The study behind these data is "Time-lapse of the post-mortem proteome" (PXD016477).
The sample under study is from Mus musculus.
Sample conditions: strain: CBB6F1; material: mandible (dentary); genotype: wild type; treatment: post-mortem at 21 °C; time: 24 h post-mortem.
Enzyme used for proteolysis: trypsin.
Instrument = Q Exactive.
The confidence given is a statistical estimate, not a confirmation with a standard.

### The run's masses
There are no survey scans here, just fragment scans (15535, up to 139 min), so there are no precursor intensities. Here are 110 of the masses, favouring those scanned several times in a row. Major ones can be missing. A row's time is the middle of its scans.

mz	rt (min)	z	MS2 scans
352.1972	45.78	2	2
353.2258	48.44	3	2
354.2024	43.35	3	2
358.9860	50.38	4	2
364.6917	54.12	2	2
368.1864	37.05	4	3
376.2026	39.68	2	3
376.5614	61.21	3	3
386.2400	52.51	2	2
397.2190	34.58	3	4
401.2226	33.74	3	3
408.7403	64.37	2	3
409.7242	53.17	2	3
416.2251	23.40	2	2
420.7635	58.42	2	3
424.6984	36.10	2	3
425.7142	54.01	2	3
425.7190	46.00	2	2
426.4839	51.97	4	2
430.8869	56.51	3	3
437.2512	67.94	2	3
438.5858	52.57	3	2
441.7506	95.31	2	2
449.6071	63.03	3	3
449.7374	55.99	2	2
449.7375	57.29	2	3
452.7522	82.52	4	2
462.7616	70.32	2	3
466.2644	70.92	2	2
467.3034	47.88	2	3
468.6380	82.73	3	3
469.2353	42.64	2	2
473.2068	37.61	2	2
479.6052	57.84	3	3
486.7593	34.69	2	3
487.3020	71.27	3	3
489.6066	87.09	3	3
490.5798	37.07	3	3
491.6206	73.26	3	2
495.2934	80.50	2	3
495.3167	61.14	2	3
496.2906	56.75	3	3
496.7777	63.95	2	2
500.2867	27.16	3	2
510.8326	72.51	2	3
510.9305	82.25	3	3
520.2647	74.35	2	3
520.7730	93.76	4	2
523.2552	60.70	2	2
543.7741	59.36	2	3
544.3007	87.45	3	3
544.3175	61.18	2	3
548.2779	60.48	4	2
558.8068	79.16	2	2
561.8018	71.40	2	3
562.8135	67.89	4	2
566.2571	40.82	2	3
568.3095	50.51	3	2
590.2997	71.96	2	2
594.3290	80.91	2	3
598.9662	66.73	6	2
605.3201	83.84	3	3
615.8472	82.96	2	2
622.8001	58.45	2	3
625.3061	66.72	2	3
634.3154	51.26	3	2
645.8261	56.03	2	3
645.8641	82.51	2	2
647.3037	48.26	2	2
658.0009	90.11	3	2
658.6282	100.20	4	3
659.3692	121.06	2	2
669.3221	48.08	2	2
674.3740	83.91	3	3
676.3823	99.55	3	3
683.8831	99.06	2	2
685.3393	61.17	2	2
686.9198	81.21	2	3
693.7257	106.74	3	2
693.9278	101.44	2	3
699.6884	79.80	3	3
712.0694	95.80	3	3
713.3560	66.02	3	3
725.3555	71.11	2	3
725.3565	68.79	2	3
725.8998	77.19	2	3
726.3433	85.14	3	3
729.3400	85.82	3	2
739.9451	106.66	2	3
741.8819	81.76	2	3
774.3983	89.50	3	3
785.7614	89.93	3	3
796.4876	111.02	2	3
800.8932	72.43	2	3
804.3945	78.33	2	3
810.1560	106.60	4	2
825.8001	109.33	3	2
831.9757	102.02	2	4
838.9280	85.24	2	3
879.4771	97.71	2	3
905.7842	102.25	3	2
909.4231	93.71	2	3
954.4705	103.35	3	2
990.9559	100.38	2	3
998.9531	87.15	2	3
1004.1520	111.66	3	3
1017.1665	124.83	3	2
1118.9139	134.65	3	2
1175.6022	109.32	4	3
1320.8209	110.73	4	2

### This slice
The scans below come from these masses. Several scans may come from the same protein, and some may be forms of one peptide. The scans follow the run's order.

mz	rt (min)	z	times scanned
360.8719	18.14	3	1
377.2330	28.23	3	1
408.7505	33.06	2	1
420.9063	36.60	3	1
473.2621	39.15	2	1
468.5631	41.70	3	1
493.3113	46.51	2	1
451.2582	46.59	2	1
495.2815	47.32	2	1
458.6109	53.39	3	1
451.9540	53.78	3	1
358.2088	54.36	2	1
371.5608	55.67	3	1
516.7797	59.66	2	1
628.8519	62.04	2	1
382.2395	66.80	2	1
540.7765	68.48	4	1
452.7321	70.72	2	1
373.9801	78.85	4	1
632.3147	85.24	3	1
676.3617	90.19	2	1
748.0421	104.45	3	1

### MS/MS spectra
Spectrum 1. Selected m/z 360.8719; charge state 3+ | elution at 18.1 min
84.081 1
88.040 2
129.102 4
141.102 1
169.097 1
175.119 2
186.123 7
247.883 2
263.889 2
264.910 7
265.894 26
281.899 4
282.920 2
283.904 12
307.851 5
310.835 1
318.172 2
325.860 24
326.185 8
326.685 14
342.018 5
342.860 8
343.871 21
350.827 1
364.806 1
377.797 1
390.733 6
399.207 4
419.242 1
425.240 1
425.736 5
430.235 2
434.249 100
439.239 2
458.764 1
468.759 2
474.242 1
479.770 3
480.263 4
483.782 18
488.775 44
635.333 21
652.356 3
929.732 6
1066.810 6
Peptide: NVSKPRHSR - 0.95
Assigned peaks: 84.081 imm(K-NH3) | 175.119 y1 | 186.123 a2 | 318.172 y5-NH3++ | 326.685 y5++ | 390.733 y6++ | 399.207 y3 | 425.240 y7-H2O++ | 425.736 y7-NH3++ | 434.249 y7++ | 483.782 y8++ | 635.333 y5-NH3 | 652.356 y5

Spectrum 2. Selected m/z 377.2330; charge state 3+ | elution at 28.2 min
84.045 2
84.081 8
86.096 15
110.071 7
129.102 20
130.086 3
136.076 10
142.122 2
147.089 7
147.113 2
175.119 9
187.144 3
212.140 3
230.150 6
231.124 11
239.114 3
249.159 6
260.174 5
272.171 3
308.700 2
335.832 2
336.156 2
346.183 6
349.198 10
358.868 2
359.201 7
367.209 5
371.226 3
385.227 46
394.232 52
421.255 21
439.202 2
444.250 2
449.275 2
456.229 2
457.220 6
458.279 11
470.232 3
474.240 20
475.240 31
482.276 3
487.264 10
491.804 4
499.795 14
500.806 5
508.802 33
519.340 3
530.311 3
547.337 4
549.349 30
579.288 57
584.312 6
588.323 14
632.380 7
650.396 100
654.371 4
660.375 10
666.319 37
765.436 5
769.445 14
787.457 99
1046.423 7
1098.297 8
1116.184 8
Peptide: LTKHTKFVR - 0.99
Assigned peaks: 84.081 imm(K-NH3) | 86.096 imm(L/I) | 110.071 imm(H) | 175.119 y1 | 187.144 a2 | 212.140 int TK-H2O | 230.150 int TK | 239.114 int HT | 349.198 int TKH-H2O | 367.209 int TKH | 371.226 precursor-H2O+++ | 385.227 y6-H2O++ | 394.232 y6++ | 421.255 y3 | 449.275 y7-H2O++ | 458.279 y7++ | 499.795 y8-H2O++ | 508.802 y8++ | 549.349 y4 | 650.396 y5 | 769.445 y6-H2O | 787.457 y6

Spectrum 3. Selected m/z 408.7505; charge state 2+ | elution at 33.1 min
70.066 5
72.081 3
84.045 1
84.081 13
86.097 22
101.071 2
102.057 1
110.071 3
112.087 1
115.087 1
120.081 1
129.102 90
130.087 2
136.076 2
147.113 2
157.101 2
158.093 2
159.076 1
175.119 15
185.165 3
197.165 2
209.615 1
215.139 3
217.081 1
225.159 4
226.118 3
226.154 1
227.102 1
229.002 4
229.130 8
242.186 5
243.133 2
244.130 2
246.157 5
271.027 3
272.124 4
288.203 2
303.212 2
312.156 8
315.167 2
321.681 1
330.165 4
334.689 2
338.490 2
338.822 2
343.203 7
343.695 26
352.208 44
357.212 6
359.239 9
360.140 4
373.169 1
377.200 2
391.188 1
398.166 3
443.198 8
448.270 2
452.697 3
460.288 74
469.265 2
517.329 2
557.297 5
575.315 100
Peptide: KLDTLAR - 0.98
Assigned peaks: 84.081 imm(K-NH3) | 86.097 imm(L/I) | 112.087 imm(R-NH3) | 158.093 y1-NH3 | 175.119 y1 | 215.139 int TL | 217.081 int DT | 225.159 b2-NH3 | 229.130 y2-NH3 | 242.186 b2 | 246.157 y2 | 312.156 int LDT-H2O | 330.165 int LDT | 357.212 b3 | 359.239 y3 | 460.288 y4 | 575.315 y5

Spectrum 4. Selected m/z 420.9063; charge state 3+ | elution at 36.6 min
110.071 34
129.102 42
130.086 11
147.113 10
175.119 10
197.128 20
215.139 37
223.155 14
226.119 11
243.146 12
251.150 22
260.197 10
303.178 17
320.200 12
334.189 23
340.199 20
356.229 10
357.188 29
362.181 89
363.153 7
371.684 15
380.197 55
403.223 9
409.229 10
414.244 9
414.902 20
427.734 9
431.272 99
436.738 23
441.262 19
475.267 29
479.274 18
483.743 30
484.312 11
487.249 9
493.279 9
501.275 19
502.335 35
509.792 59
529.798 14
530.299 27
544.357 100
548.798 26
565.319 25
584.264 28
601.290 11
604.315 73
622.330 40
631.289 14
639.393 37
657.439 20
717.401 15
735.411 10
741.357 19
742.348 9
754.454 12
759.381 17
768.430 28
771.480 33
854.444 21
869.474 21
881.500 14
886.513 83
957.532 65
Peptide: EIHLEHNKLK - 0.99
Assigned peaks: 110.071 imm(H) | 129.102 y1-H2O | 130.086 y1-NH3 | 147.113 y1 | 215.139 a2 | 223.155 int IH-CO | 243.146 int NK | 251.150 int IH | 260.197 y2 | 320.200 y5++ | 340.199 y8+++ | 356.229 int NKL | 362.181 b3-H2O | 380.197 b3 | 414.902 precursor-H2O+++ | 441.262 y7++ | 475.267 b4-H2O | 493.279 b4 | 501.275 y8-NH3++ | 502.335 y4 | 509.792 y8++ | 548.798 b9-H2O++ | 604.315 b5-H2O | 622.330 b5 | 639.393 y5 | 741.357 b6-H2O | 759.381 b6 | 768.430 y6
Another precursor seems to contribute: KATADNLIKQR [z=3] - 175.119 y1 | 303.178 y2 | 431.272 y3 | 487.249 b5 | 544.357 y4 | 601.290 b6 | 657.439 y5 | 771.480 y6 | 886.513 y7

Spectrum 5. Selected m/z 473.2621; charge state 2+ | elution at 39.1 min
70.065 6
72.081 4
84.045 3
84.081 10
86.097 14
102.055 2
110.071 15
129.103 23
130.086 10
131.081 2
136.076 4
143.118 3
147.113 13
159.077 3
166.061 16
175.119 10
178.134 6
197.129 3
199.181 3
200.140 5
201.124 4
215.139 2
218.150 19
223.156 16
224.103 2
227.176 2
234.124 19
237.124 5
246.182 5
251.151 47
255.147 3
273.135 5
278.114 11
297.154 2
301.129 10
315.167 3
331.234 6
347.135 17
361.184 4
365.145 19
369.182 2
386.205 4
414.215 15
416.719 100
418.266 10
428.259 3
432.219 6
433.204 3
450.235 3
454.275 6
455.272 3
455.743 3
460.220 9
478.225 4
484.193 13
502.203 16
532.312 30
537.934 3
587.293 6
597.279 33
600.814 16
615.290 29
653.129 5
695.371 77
Peptide: LHYNSIAK - 0.99
Assigned peaks: 84.081 imm(K-NH3) | 86.097 imm(L/I) | 110.071 imm(H) | 129.103 y1-H2O | 130.086 y1-NH3 | 136.076 imm(Y) | 147.113 y1 | 200.140 y2-H2O | 201.124 y2-NH3 | 218.150 y2 | 223.156 a2 | 251.151 b2 | 273.135 int HY-CO | 278.114 int YN | 297.154 int NSI-H2O | 301.129 int HY | 315.167 int NSI | 331.234 y3 | 347.135 int YNS-H2O | 365.145 int YNS | 386.205 int NSIA | 414.215 b3 | 416.719 y7++ | 418.266 y4 | 502.203 int HYNS | 532.312 y5 | 587.293 a5 | 597.279 b5-H2O | 615.290 b5 | 695.371 y6

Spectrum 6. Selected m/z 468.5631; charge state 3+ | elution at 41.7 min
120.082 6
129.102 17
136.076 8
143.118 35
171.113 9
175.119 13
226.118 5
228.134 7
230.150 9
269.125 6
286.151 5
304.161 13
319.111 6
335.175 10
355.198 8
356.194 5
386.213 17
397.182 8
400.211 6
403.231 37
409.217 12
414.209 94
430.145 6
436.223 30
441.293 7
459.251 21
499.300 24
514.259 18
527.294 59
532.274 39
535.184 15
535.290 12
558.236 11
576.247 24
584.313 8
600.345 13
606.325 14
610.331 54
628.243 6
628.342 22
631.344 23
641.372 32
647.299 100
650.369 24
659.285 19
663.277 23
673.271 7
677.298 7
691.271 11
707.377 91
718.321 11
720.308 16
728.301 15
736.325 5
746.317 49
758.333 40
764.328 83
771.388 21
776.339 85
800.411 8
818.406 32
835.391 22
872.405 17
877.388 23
Peptide: RAGELTEDEVER - 0.99
Assigned peaks: 175.119 y1 | 286.151 y2-H2O | 304.161 y2 | 386.213 a4 | 397.182 b4-NH3 | 403.231 y3 | 414.209 b4 | 499.300 a5 | 514.259 y4-H2O | 527.294 b5 | 532.274 y4 | 600.345 a6 | 610.331 b6-H2O | 628.342 b6 | 647.299 y5 | 758.333 y6-H2O | 776.339 y6 | 872.405 b8 | 877.388 y7

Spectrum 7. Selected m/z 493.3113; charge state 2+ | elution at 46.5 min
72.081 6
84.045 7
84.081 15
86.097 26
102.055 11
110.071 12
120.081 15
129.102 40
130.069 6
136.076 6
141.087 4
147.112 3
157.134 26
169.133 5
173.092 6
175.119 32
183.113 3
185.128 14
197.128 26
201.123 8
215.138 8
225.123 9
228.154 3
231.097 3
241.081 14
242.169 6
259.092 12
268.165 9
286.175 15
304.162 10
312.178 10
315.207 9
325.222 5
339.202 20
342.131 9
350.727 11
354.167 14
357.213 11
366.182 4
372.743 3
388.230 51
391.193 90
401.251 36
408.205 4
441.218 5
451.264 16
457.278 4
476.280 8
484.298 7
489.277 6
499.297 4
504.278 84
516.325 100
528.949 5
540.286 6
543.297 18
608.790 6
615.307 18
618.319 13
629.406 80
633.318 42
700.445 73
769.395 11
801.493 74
Peptide: AITAIKGVGR - 0.99
Assigned peaks: 72.081 imm(V) | 84.081 imm(K-NH3) | 86.097 imm(L/I) | 157.134 a2 | 173.092 int TA | 175.119 y1 | 185.128 b2 | 197.128 int IT-H2O | 215.138 int IT | 268.165 b3-H2O | 286.175 b3 | 315.207 y6++ | 339.202 b4-H2O | 350.727 y7++ | 357.213 b4 | 388.230 y4 | 401.251 y8++ | 499.297 y5-NH3 | 516.325 y5 | 629.406 y6 | 700.445 y7 | 801.493 y8

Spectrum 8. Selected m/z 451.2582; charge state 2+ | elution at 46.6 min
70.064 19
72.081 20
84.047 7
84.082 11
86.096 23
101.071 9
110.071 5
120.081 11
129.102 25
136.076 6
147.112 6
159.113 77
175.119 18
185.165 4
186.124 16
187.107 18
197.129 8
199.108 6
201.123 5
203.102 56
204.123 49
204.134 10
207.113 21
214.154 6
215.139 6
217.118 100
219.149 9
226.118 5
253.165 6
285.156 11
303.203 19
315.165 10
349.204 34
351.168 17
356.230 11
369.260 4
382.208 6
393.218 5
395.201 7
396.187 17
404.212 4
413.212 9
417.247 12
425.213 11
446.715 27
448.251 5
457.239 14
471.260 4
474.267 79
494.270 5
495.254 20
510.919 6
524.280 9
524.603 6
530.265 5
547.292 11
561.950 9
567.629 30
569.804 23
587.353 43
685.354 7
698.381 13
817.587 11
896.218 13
Peptide: SVQLGNVGK - 0.99
Assigned peaks: 72.081 imm(V) | 84.082 imm(K-NH3) | 86.096 imm(L/I) | 101.071 imm(Q) | 129.102 y1-H2O | 147.112 y1 | 159.113 a2 | 186.124 y2-H2O | 187.107 b2 | 204.134 y2 | 285.156 int LGN | 303.203 y3 | 315.165 b3 | 413.212 int QLGN | 417.247 y4 | 457.239 y5-NH3 | 474.267 y5 | 587.353 y6 | 698.381 b7

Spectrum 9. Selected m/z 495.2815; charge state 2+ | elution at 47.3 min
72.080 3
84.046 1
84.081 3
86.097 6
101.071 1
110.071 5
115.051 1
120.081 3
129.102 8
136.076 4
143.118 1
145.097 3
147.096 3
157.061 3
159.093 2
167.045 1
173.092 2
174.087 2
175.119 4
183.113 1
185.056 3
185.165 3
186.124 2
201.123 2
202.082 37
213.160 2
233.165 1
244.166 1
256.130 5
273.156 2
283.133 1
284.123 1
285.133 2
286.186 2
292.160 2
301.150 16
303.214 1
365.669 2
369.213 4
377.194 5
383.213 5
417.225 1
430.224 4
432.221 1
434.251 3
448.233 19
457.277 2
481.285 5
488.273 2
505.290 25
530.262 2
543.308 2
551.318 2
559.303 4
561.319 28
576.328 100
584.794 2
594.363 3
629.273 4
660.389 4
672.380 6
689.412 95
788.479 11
Peptide: SNVLAAMRK - 0.99
Assigned peaks: 72.080 imm(V) | 84.081 imm(K-NH3) | 86.097 imm(L/I) | 129.102 y1-H2O | 174.087 a2 | 185.056 b2-NH3 | 185.165 int VL-CO | 202.082 b2 | 213.160 int VL | 273.156 a3 | 284.123 b3-NH3 | 286.186 y2-NH3 | 301.150 b3 | 303.214 y2 | 417.225 y3-NH3 | 430.224 int AAMR | 434.251 y3 | 505.290 y4 | 559.303 y5-NH3 | 576.328 y5 | 672.380 y6-NH3 | 689.412 y6 | 788.479 y7

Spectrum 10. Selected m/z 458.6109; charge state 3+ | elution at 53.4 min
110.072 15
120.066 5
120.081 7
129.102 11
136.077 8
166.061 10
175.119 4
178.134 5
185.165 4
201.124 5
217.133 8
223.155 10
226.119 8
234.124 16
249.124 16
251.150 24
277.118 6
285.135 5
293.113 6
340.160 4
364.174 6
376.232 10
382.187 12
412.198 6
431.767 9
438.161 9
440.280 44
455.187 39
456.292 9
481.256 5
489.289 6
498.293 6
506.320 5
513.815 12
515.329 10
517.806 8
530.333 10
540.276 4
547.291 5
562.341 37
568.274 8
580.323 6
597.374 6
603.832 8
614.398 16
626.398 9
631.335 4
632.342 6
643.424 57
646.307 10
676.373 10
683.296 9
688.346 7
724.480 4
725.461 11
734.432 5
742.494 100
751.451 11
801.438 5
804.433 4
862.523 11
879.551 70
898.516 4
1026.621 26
Peptide: LHPFHVIRINK - 0.99
Assigned peaks: 110.072 imm(H) | 120.081 imm(F) | 129.102 y1-H2O | 223.155 a2 | 251.150 b2 | 285.135 int FH | 382.187 int HPF | 431.767 y7-NH3++ | 440.280 y7++ | 481.256 int PFHV | 506.320 int HVIR | 513.815 y8++ | 562.341 y9++ | 626.398 y5-NH3 | 643.424 y5 | 725.461 y6-NH3 | 742.494 y6 | 862.523 y7-NH3 | 879.551 y7 | 1026.621 y8

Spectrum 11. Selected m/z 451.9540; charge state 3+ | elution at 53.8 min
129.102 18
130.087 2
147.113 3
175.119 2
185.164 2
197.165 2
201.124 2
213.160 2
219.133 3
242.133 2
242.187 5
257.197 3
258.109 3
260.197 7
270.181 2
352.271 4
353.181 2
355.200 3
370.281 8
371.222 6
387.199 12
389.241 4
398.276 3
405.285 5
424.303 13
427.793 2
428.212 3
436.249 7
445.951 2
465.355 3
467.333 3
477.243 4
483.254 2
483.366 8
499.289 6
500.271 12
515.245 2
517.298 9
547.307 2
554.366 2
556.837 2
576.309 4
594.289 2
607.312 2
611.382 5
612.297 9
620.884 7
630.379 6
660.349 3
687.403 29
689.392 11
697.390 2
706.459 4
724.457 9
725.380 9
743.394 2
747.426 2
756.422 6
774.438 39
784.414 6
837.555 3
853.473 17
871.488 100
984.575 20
Peptide: LKKIPSGLQELK - 0.99
Assigned peaks: 129.102 y1-H2O | 130.087 y1-NH3 | 147.113 y1 | 242.187 b2 | 257.197 int KK | 258.109 int QE | 260.197 y2 | 352.271 b3-H2O | 355.200 int IPSG | 370.281 b3 | 389.241 y3 | 428.212 int GLQE | 436.249 y8++ | 445.951 precursor-H2O+++ | 465.355 b4-H2O | 467.333 int KKIP | 483.254 int PSGLQ | 483.366 b4 | 499.289 y4-H2O | 500.271 y4-NH3 | 517.298 y4 | 556.837 y10++ | 612.297 int PSGLQE | 620.884 y11++ | 630.379 y5 | 687.403 y6 | 706.459 b7-H2O | 756.422 y7-H2O | 774.438 y7 | 837.555 b8 | 853.473 y8-H2O | 871.488 y8 | 984.575 y9

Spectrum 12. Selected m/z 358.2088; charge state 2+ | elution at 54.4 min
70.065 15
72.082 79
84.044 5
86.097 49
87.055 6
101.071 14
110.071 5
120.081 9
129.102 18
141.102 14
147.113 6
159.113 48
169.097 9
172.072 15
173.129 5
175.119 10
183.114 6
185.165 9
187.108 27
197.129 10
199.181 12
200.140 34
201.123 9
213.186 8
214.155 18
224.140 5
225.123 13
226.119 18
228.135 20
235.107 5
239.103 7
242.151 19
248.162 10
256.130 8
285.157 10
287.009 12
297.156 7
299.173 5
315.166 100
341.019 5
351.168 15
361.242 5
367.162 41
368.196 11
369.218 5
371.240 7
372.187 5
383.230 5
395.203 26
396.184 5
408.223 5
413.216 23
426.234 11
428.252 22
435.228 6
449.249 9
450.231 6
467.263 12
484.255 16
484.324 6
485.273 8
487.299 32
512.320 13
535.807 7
Peptide: QLGNVGK - 0.80
Assigned peaks: 72.082 imm(V) | 84.044 imm(Q-NH3) | 86.097 imm(L/I) | 87.055 imm(N) | 101.071 a1 | 129.102 y1-H2O | 147.113 y1 | 187.108 y2-NH3 | 214.155 a2 | 224.140 b2-H2O | 225.123 b2-NH3 | 242.151 b2 | 285.157 int LGN | 299.173 b3 | 395.203 b4-H2O | 396.184 b4-NH3 | 413.216 b4

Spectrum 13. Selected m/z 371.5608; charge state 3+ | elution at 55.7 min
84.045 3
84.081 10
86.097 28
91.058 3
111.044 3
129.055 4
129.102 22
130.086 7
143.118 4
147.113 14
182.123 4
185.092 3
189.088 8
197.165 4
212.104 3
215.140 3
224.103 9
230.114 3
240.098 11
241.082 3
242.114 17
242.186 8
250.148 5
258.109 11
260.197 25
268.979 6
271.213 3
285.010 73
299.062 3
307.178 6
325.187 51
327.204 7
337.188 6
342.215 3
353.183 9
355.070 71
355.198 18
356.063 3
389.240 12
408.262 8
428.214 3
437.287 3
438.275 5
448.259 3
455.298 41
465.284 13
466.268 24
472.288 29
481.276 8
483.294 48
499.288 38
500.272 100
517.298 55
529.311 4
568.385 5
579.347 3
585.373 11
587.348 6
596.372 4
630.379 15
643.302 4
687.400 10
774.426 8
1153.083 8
Compared with scan 11, this peptide measures about 241.18 Da lighter. Recurring here: scan 11's y1, y2, y3, y4, y5, y6 and y7. Moved by the same mass: scan 11's b4 to 242.186 (b2 here), b8 to 596.372 (b6 here).
Peptide: KIPSGLQELK - 0.99
Assigned peaks: 84.045 imm(E-H2O) | 84.081 imm(K-NH3) | 86.097 imm(L/I) | 129.102 y1-H2O | 130.086 y1-NH3 | 147.113 y1 | 185.092 int PS | 224.103 int PSG-H2O | 230.114 int QE-CO | 240.098 int QE-H2O | 242.114 int PSG | 242.186 b2 | 250.148 y4-H2O++ | 258.109 int QE | 260.197 y2 | 307.178 y5-NH3++ | 355.198 int IPSG | 389.240 y3 | 408.262 b4-H2O | 428.214 int GLQE | 455.298 a5 | 465.284 b5-H2O | 466.268 b5-NH3 | 483.294 b5 | 499.288 y4-H2O | 500.272 y4-NH3 | 517.298 y4 | 568.385 a6 | 579.347 b6-NH3 | 596.372 b6 | 630.379 y5 | 687.400 y6 | 774.426 y7

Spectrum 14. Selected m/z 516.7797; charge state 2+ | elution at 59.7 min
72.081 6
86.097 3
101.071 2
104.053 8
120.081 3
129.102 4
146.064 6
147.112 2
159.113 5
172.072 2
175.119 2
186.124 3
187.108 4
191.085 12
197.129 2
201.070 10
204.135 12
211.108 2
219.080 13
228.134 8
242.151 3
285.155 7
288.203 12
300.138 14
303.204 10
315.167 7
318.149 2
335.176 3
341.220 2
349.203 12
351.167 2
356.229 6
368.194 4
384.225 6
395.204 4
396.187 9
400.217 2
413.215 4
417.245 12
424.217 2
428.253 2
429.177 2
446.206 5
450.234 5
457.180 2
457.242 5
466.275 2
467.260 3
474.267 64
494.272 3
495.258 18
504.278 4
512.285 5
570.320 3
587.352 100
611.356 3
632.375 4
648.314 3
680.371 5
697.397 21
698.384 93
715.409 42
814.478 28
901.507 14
Compared with scan 8, this peptide measures about 131.04 Da heavier. Shared peaks include that scan's y1, y2, y3, y4, y5 and y6. Moved by the same mass: that scan's b2 to 318.149 (b3 here), b3 to 446.206 (b4 here).
Peptide: MSVQLGNVGK - 0.99
Assigned peaks: 72.081 imm(V) | 86.097 imm(L/I) | 101.071 imm(Q) | 104.053 imm(M) | 129.102 y1-H2O | 147.112 y1 | 172.072 int GN | 186.124 y2-H2O | 187.108 y2-NH3 | 191.085 a2 | 201.070 b2-H2O | 204.135 y2 | 219.080 b2 | 228.134 int VQ | 242.151 int QL | 285.155 int LGN | 300.138 b3-H2O | 303.204 y3 | 315.167 int SVQ | 318.149 b3 | 341.220 int VQL | 384.225 int LGNV | 400.217 y4-NH3 | 413.215 int QLGN | 417.245 y4 | 428.253 int SVQL | 429.177 b4-NH3 | 446.206 b4 | 457.242 y5-NH3 | 474.267 y5 | 570.320 y6-NH3 | 587.352 y6 | 698.384 y7-NH3 | 715.409 y7 | 814.478 y8 | 901.507 y9

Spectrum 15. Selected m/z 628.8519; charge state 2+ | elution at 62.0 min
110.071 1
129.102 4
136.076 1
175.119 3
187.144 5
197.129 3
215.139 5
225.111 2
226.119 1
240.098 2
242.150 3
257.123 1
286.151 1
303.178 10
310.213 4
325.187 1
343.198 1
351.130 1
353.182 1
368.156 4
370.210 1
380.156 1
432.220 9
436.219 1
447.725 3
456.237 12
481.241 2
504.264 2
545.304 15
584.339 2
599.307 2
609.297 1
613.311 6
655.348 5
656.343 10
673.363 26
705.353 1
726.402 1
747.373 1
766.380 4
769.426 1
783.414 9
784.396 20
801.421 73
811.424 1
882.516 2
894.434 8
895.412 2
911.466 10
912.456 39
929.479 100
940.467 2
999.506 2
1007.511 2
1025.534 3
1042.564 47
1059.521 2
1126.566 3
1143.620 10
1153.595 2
Peptide: LTIQQQLEQR - 0.99
Assigned peaks: 175.119 y1 | 187.144 a2 | 197.129 b2-H2O | 215.139 b2 | 242.150 int IQ | 257.123 int QQ | 286.151 y2-NH3 | 303.178 y2 | 310.213 b3-H2O | 325.187 int TIQ-H2O | 343.198 int TIQ | 370.210 int IQQ | 432.220 y3 | 456.237 y7-H2O++ | 545.304 y4 | 584.339 b5 | 655.348 y5-H2O | 673.363 y5 | 783.414 y6-H2O | 784.396 y6-NH3 | 801.421 y6 | 911.466 y7-H2O | 912.456 y7-NH3 | 929.479 y7 | 1025.534 y8-NH3 | 1042.564 y8 | 1143.620 y9

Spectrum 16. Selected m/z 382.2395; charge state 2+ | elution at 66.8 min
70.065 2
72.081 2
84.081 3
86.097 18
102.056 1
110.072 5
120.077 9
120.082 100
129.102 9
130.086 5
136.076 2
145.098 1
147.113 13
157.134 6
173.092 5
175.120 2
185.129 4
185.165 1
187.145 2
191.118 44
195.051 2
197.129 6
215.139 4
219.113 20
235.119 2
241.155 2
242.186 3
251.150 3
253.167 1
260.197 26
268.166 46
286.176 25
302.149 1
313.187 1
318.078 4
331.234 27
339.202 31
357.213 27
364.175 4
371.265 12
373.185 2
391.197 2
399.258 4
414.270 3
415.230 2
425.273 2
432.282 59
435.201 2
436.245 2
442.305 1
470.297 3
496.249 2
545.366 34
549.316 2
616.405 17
Peptide: FAITAIK - 0.99
Assigned peaks: 84.081 imm(K-NH3) | 86.097 imm(L/I) | 120.082 imm(F) | 129.102 y1-H2O | 130.086 y1-NH3 | 145.098 int TA-CO | 147.113 y1 | 157.134 int AI-CO | 173.092 int TA | 185.129 int AI | 187.145 int IT-CO | 191.118 a2 | 197.129 int IT-H2O | 215.139 int IT | 219.113 b2 | 242.186 y2-H2O | 260.197 y2 | 268.166 int AIT-H2O | 286.176 int AIT | 331.234 y3 | 357.213 int AITA | 399.258 int ITAI | 414.270 y4-H2O | 415.230 b4-H2O | 432.282 y4 | 545.366 y5 | 616.405 y6

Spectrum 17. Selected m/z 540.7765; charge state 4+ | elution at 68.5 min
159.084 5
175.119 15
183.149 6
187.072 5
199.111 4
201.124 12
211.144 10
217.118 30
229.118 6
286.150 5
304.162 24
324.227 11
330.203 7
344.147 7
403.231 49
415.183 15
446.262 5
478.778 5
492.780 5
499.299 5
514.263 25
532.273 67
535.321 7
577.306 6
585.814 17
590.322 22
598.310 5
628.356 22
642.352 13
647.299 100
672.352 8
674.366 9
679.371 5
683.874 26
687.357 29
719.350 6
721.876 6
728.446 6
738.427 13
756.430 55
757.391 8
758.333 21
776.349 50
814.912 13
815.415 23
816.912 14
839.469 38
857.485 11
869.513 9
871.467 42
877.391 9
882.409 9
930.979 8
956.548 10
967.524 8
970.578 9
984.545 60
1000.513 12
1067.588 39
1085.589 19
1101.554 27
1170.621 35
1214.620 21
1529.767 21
Relative to scan 6, the neutral mass is about 756.41 Da heavier. Recurring here: scan 6's y1, y2, y3, y4, y5, y6 and y7. Moved by the same mass: scan 6's b4 to 1170.621 (b11 here).
Peptide: ADIDLTKRAGELTEDEVER - 0.99
Assigned peaks: 175.119 y1 | 187.072 b2 | 201.124 int DI-CO | 229.118 int DI | 286.150 y2-H2O | 304.162 y2 | 344.147 int DID | 403.231 y3 | 415.183 b4 | 492.780 b9++ | 514.263 y4-H2O | 532.273 y4 | 585.814 b11++ | 642.352 b12++ | 647.299 y5 | 683.874 b13-H2O++ | 757.391 b14++ | 758.333 y6-H2O | 776.349 y6 | 814.912 b15++ | 815.415 b15++ 13C | 816.912 y14++ | 877.391 y7 | 930.979 y16++ | 956.548 a9 | 967.524 b9-NH3 | 984.545 b9 | 1170.621 b11

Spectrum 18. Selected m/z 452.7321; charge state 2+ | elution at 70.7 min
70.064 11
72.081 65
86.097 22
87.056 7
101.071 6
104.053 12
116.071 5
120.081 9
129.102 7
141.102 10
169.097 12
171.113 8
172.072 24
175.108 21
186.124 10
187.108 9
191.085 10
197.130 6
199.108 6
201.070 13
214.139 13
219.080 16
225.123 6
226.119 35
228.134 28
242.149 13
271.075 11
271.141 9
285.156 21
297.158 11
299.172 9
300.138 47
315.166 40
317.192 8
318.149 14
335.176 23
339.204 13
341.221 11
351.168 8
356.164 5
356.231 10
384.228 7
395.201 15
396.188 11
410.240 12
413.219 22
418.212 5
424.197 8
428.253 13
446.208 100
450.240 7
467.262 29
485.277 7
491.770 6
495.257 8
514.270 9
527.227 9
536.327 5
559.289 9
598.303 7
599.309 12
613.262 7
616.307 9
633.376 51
Against scan 14, this peptide measures about 128.10 Da lighter. The peaks in common include that scan's b2, b3 and b4. Shifted by that mass: that scan's y3 to 175.108 (y2 here).
Peptide: MSVQLGNVG - 0.99
Assigned peaks: 72.081 imm(V) | 86.097 imm(L/I) | 87.056 imm(N) | 101.071 imm(Q) | 104.053 imm(M) | 175.108 y2 | 191.085 a2 | 201.070 b2-H2O | 219.080 b2 | 271.141 y3-H2O | 285.156 int LGN | 297.158 int SVQ-H2O | 299.172 int QLG | 300.138 b3-H2O | 315.166 int SVQ | 318.149 b3 | 418.212 a4 | 428.253 int SVQL | 446.208 b4 | 559.289 b5 | 598.303 b6-H2O | 616.307 b6

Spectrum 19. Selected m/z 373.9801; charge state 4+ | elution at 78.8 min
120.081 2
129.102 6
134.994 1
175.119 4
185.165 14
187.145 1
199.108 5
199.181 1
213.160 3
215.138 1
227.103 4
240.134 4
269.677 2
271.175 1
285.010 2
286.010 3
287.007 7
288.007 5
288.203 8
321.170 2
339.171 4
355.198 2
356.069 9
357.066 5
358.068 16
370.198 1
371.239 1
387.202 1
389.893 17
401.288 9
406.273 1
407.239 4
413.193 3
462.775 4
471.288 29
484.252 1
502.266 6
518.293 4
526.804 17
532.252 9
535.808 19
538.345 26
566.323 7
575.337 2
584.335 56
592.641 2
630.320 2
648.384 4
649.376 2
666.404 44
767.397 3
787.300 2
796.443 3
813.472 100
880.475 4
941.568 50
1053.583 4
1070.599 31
Peptide: LVIPEKFQHILR - 0.99
Assigned peaks: 120.081 imm(F) | 175.119 y1 | 185.165 a2 | 199.108 int PE-CO | 213.160 b2 | 227.103 int PE | 269.677 y4++ | 271.175 y2-NH3 | 288.203 y2 | 355.198 int PEK | 389.893 y9+++ | 401.288 y3 | 407.239 y6++ | 413.193 int FQH | 462.775 y7-NH3++ | 471.288 y7++ | 502.266 int PEKF | 526.804 y8-H2O++ | 535.808 y8++ | 538.345 y4 | 584.335 y9++ | 649.376 y5-NH3 | 666.404 y5 | 796.443 y6-NH3 | 813.472 y6 | 941.568 y7 | 1053.583 y8-NH3

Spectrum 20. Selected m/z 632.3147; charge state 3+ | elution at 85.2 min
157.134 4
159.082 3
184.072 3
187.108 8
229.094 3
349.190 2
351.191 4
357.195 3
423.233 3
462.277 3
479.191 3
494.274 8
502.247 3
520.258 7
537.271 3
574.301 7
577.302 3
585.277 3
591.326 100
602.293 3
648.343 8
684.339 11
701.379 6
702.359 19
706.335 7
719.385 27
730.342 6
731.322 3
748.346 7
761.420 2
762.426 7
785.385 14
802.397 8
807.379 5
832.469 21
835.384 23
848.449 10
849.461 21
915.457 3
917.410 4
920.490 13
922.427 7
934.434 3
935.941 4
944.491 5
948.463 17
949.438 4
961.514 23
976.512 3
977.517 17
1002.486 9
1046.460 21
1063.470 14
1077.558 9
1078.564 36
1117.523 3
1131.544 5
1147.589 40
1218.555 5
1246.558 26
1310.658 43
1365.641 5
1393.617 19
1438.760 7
Peptide: NNPMKYWEIQPATFR - 0.99
Assigned peaks: 229.094 b2 | 351.191 y6-H2O++ | 357.195 int PMK | 423.233 y3 | 479.191 int YWE | 494.274 y4 | 520.258 int PMKY | 574.301 y9++ | 585.277 b5 | 591.326 y5 | 701.379 y6-H2O | 702.359 y6-NH3 | 706.335 int PMKYW | 719.385 y6 | 730.342 b6-H2O | 731.322 b6-NH3 | 748.346 b6 | 832.469 y7 | 835.384 int PMKYWE | 934.434 b7 | 944.491 y8-NH3 | 961.514 y8 | 1063.470 b8 | 1147.589 y9 | 1310.658 y10 | 1438.760 y11

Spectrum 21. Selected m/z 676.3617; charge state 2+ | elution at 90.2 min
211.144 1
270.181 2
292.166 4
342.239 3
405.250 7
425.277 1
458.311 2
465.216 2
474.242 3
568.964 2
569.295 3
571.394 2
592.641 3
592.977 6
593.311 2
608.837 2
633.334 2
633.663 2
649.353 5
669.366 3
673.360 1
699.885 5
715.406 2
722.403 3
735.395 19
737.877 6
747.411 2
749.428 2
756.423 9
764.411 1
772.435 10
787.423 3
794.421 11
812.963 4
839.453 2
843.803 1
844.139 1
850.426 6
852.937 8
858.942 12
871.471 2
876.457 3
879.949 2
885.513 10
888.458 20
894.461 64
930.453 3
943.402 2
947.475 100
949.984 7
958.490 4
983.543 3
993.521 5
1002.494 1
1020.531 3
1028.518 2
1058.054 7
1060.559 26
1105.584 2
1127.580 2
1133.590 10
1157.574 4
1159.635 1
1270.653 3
Peptide: YKIPDWFLNR - 0.65
Assigned peaks: 292.166 b2 | 405.250 b3 | 474.242 y7++ | 735.395 y5 | 850.426 y6 | 930.453 y7-NH3 | 947.475 y7 | 1060.559 y8

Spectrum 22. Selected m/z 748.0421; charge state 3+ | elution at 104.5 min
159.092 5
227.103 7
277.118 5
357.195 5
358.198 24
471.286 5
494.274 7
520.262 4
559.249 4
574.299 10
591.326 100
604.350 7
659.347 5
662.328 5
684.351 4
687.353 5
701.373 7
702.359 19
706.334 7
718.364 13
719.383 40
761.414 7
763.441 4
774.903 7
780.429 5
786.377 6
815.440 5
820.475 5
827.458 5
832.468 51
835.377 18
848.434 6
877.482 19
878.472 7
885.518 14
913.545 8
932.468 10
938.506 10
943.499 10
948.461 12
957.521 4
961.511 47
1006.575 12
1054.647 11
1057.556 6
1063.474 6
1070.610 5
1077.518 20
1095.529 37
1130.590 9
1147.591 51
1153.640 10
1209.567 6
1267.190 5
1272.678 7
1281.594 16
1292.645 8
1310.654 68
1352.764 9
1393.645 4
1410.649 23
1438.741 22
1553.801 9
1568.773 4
Against scan 20, this peptide measures about 347.18 Da heavier. Shared peaks include that scan's y5, y6, y7, y8, y9, y9++, y10 and y11. Moved by the same mass: scan 20's b5 to 932.468 (b8 here), b6 to 1095.529 (b9 here), b8 to 1410.649 (b11 here).
Peptide: SLFNNPMKYWEIQPATFR - 0.90
Assigned peaks: 159.092 imm(W) | 357.195 int PMK | 494.274 y4 | 520.262 int PMKY | 559.249 b5-NH3 | 574.299 y9++ | 591.326 y5 | 701.373 y6-H2O | 702.359 y6-NH3 | 706.334 int PMKYW | 719.383 y6 | 815.440 y7-NH3 | 832.468 y7 | 835.377 int PMKYWE | 932.468 b8 | 943.499 y8-H2O | 961.511 y8 | 1077.518 b9-H2O | 1095.529 b9 | 1147.591 y9 | 1292.645 y10-H2O | 1310.654 y10 | 1410.649 b11 | 1438.741 y11

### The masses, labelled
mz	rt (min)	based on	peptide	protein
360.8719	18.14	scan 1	NVSKPRHSR	Rpl36
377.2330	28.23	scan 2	LTKHTKFVR	Rpl36
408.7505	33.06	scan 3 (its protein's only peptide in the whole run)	KLDTLAR	Erich3 (rests on one peptide)
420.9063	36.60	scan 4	EIHLEHNKLK	Aspn
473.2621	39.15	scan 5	LHYNSIAK	Aspn
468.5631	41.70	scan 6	RAGELTEDEVER	Rps18
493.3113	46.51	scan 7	AITAIKGVGR	Rps18
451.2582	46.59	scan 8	SVQLGNVGK	Aspn
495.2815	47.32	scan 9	SNVLAAMRK	Rpl36
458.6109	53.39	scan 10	LHPFHVIRINK	Rpl10 (or a close relative)
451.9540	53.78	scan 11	LKKIPSGLQELK	Aspn
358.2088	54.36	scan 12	QLGNVGK (uncertain)	Aspn, if the peptide is right
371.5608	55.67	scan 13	KIPSGLQELK	Aspn
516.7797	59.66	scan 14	MSVQLGNVGK	Aspn
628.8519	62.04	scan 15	LTIQQQLEQR	Itih4
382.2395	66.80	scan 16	FAITAIK	Rps18
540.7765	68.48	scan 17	ADIDLTKRAGELTEDEVER	Rps18
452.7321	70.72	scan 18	MSVQLGNVG	Aspn
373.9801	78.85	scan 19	LVIPEKFQHILR	Rps18
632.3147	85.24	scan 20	NNPMKYWEIQPATFR	Aspn
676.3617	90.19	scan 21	YKIPDWFLNR (uncertain)	Rps18, if the peptide is right
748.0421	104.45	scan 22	SLFNNPMKYWEIQPATFR	Aspn

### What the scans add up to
- Scans 1, 2 and 9: 3 peptides of Large ribosomal subunit protein eL36 (Rpl36, P47964). These scans cover residues 20-28, 33-41 and 91-99 of its 105 residues.
- Scans 4, 5, 8, 11, 13, 14, 18, 20 and 22: 9 peptides of Asporin (Aspn, Q99MQ4). These scans cover residues 286-305, 312-319, 341-358 and 364-373 of its 373 residues. Scan 12 may belong here too.
- Scans 6, 7, 16, 17 and 19: 5 peptides of Small ribosomal subunit protein uS13 (Rps18, P62270). These scans cover residues 3-14, 28-38 and 48-66 of its 152 residues. Scan 21 may belong here too.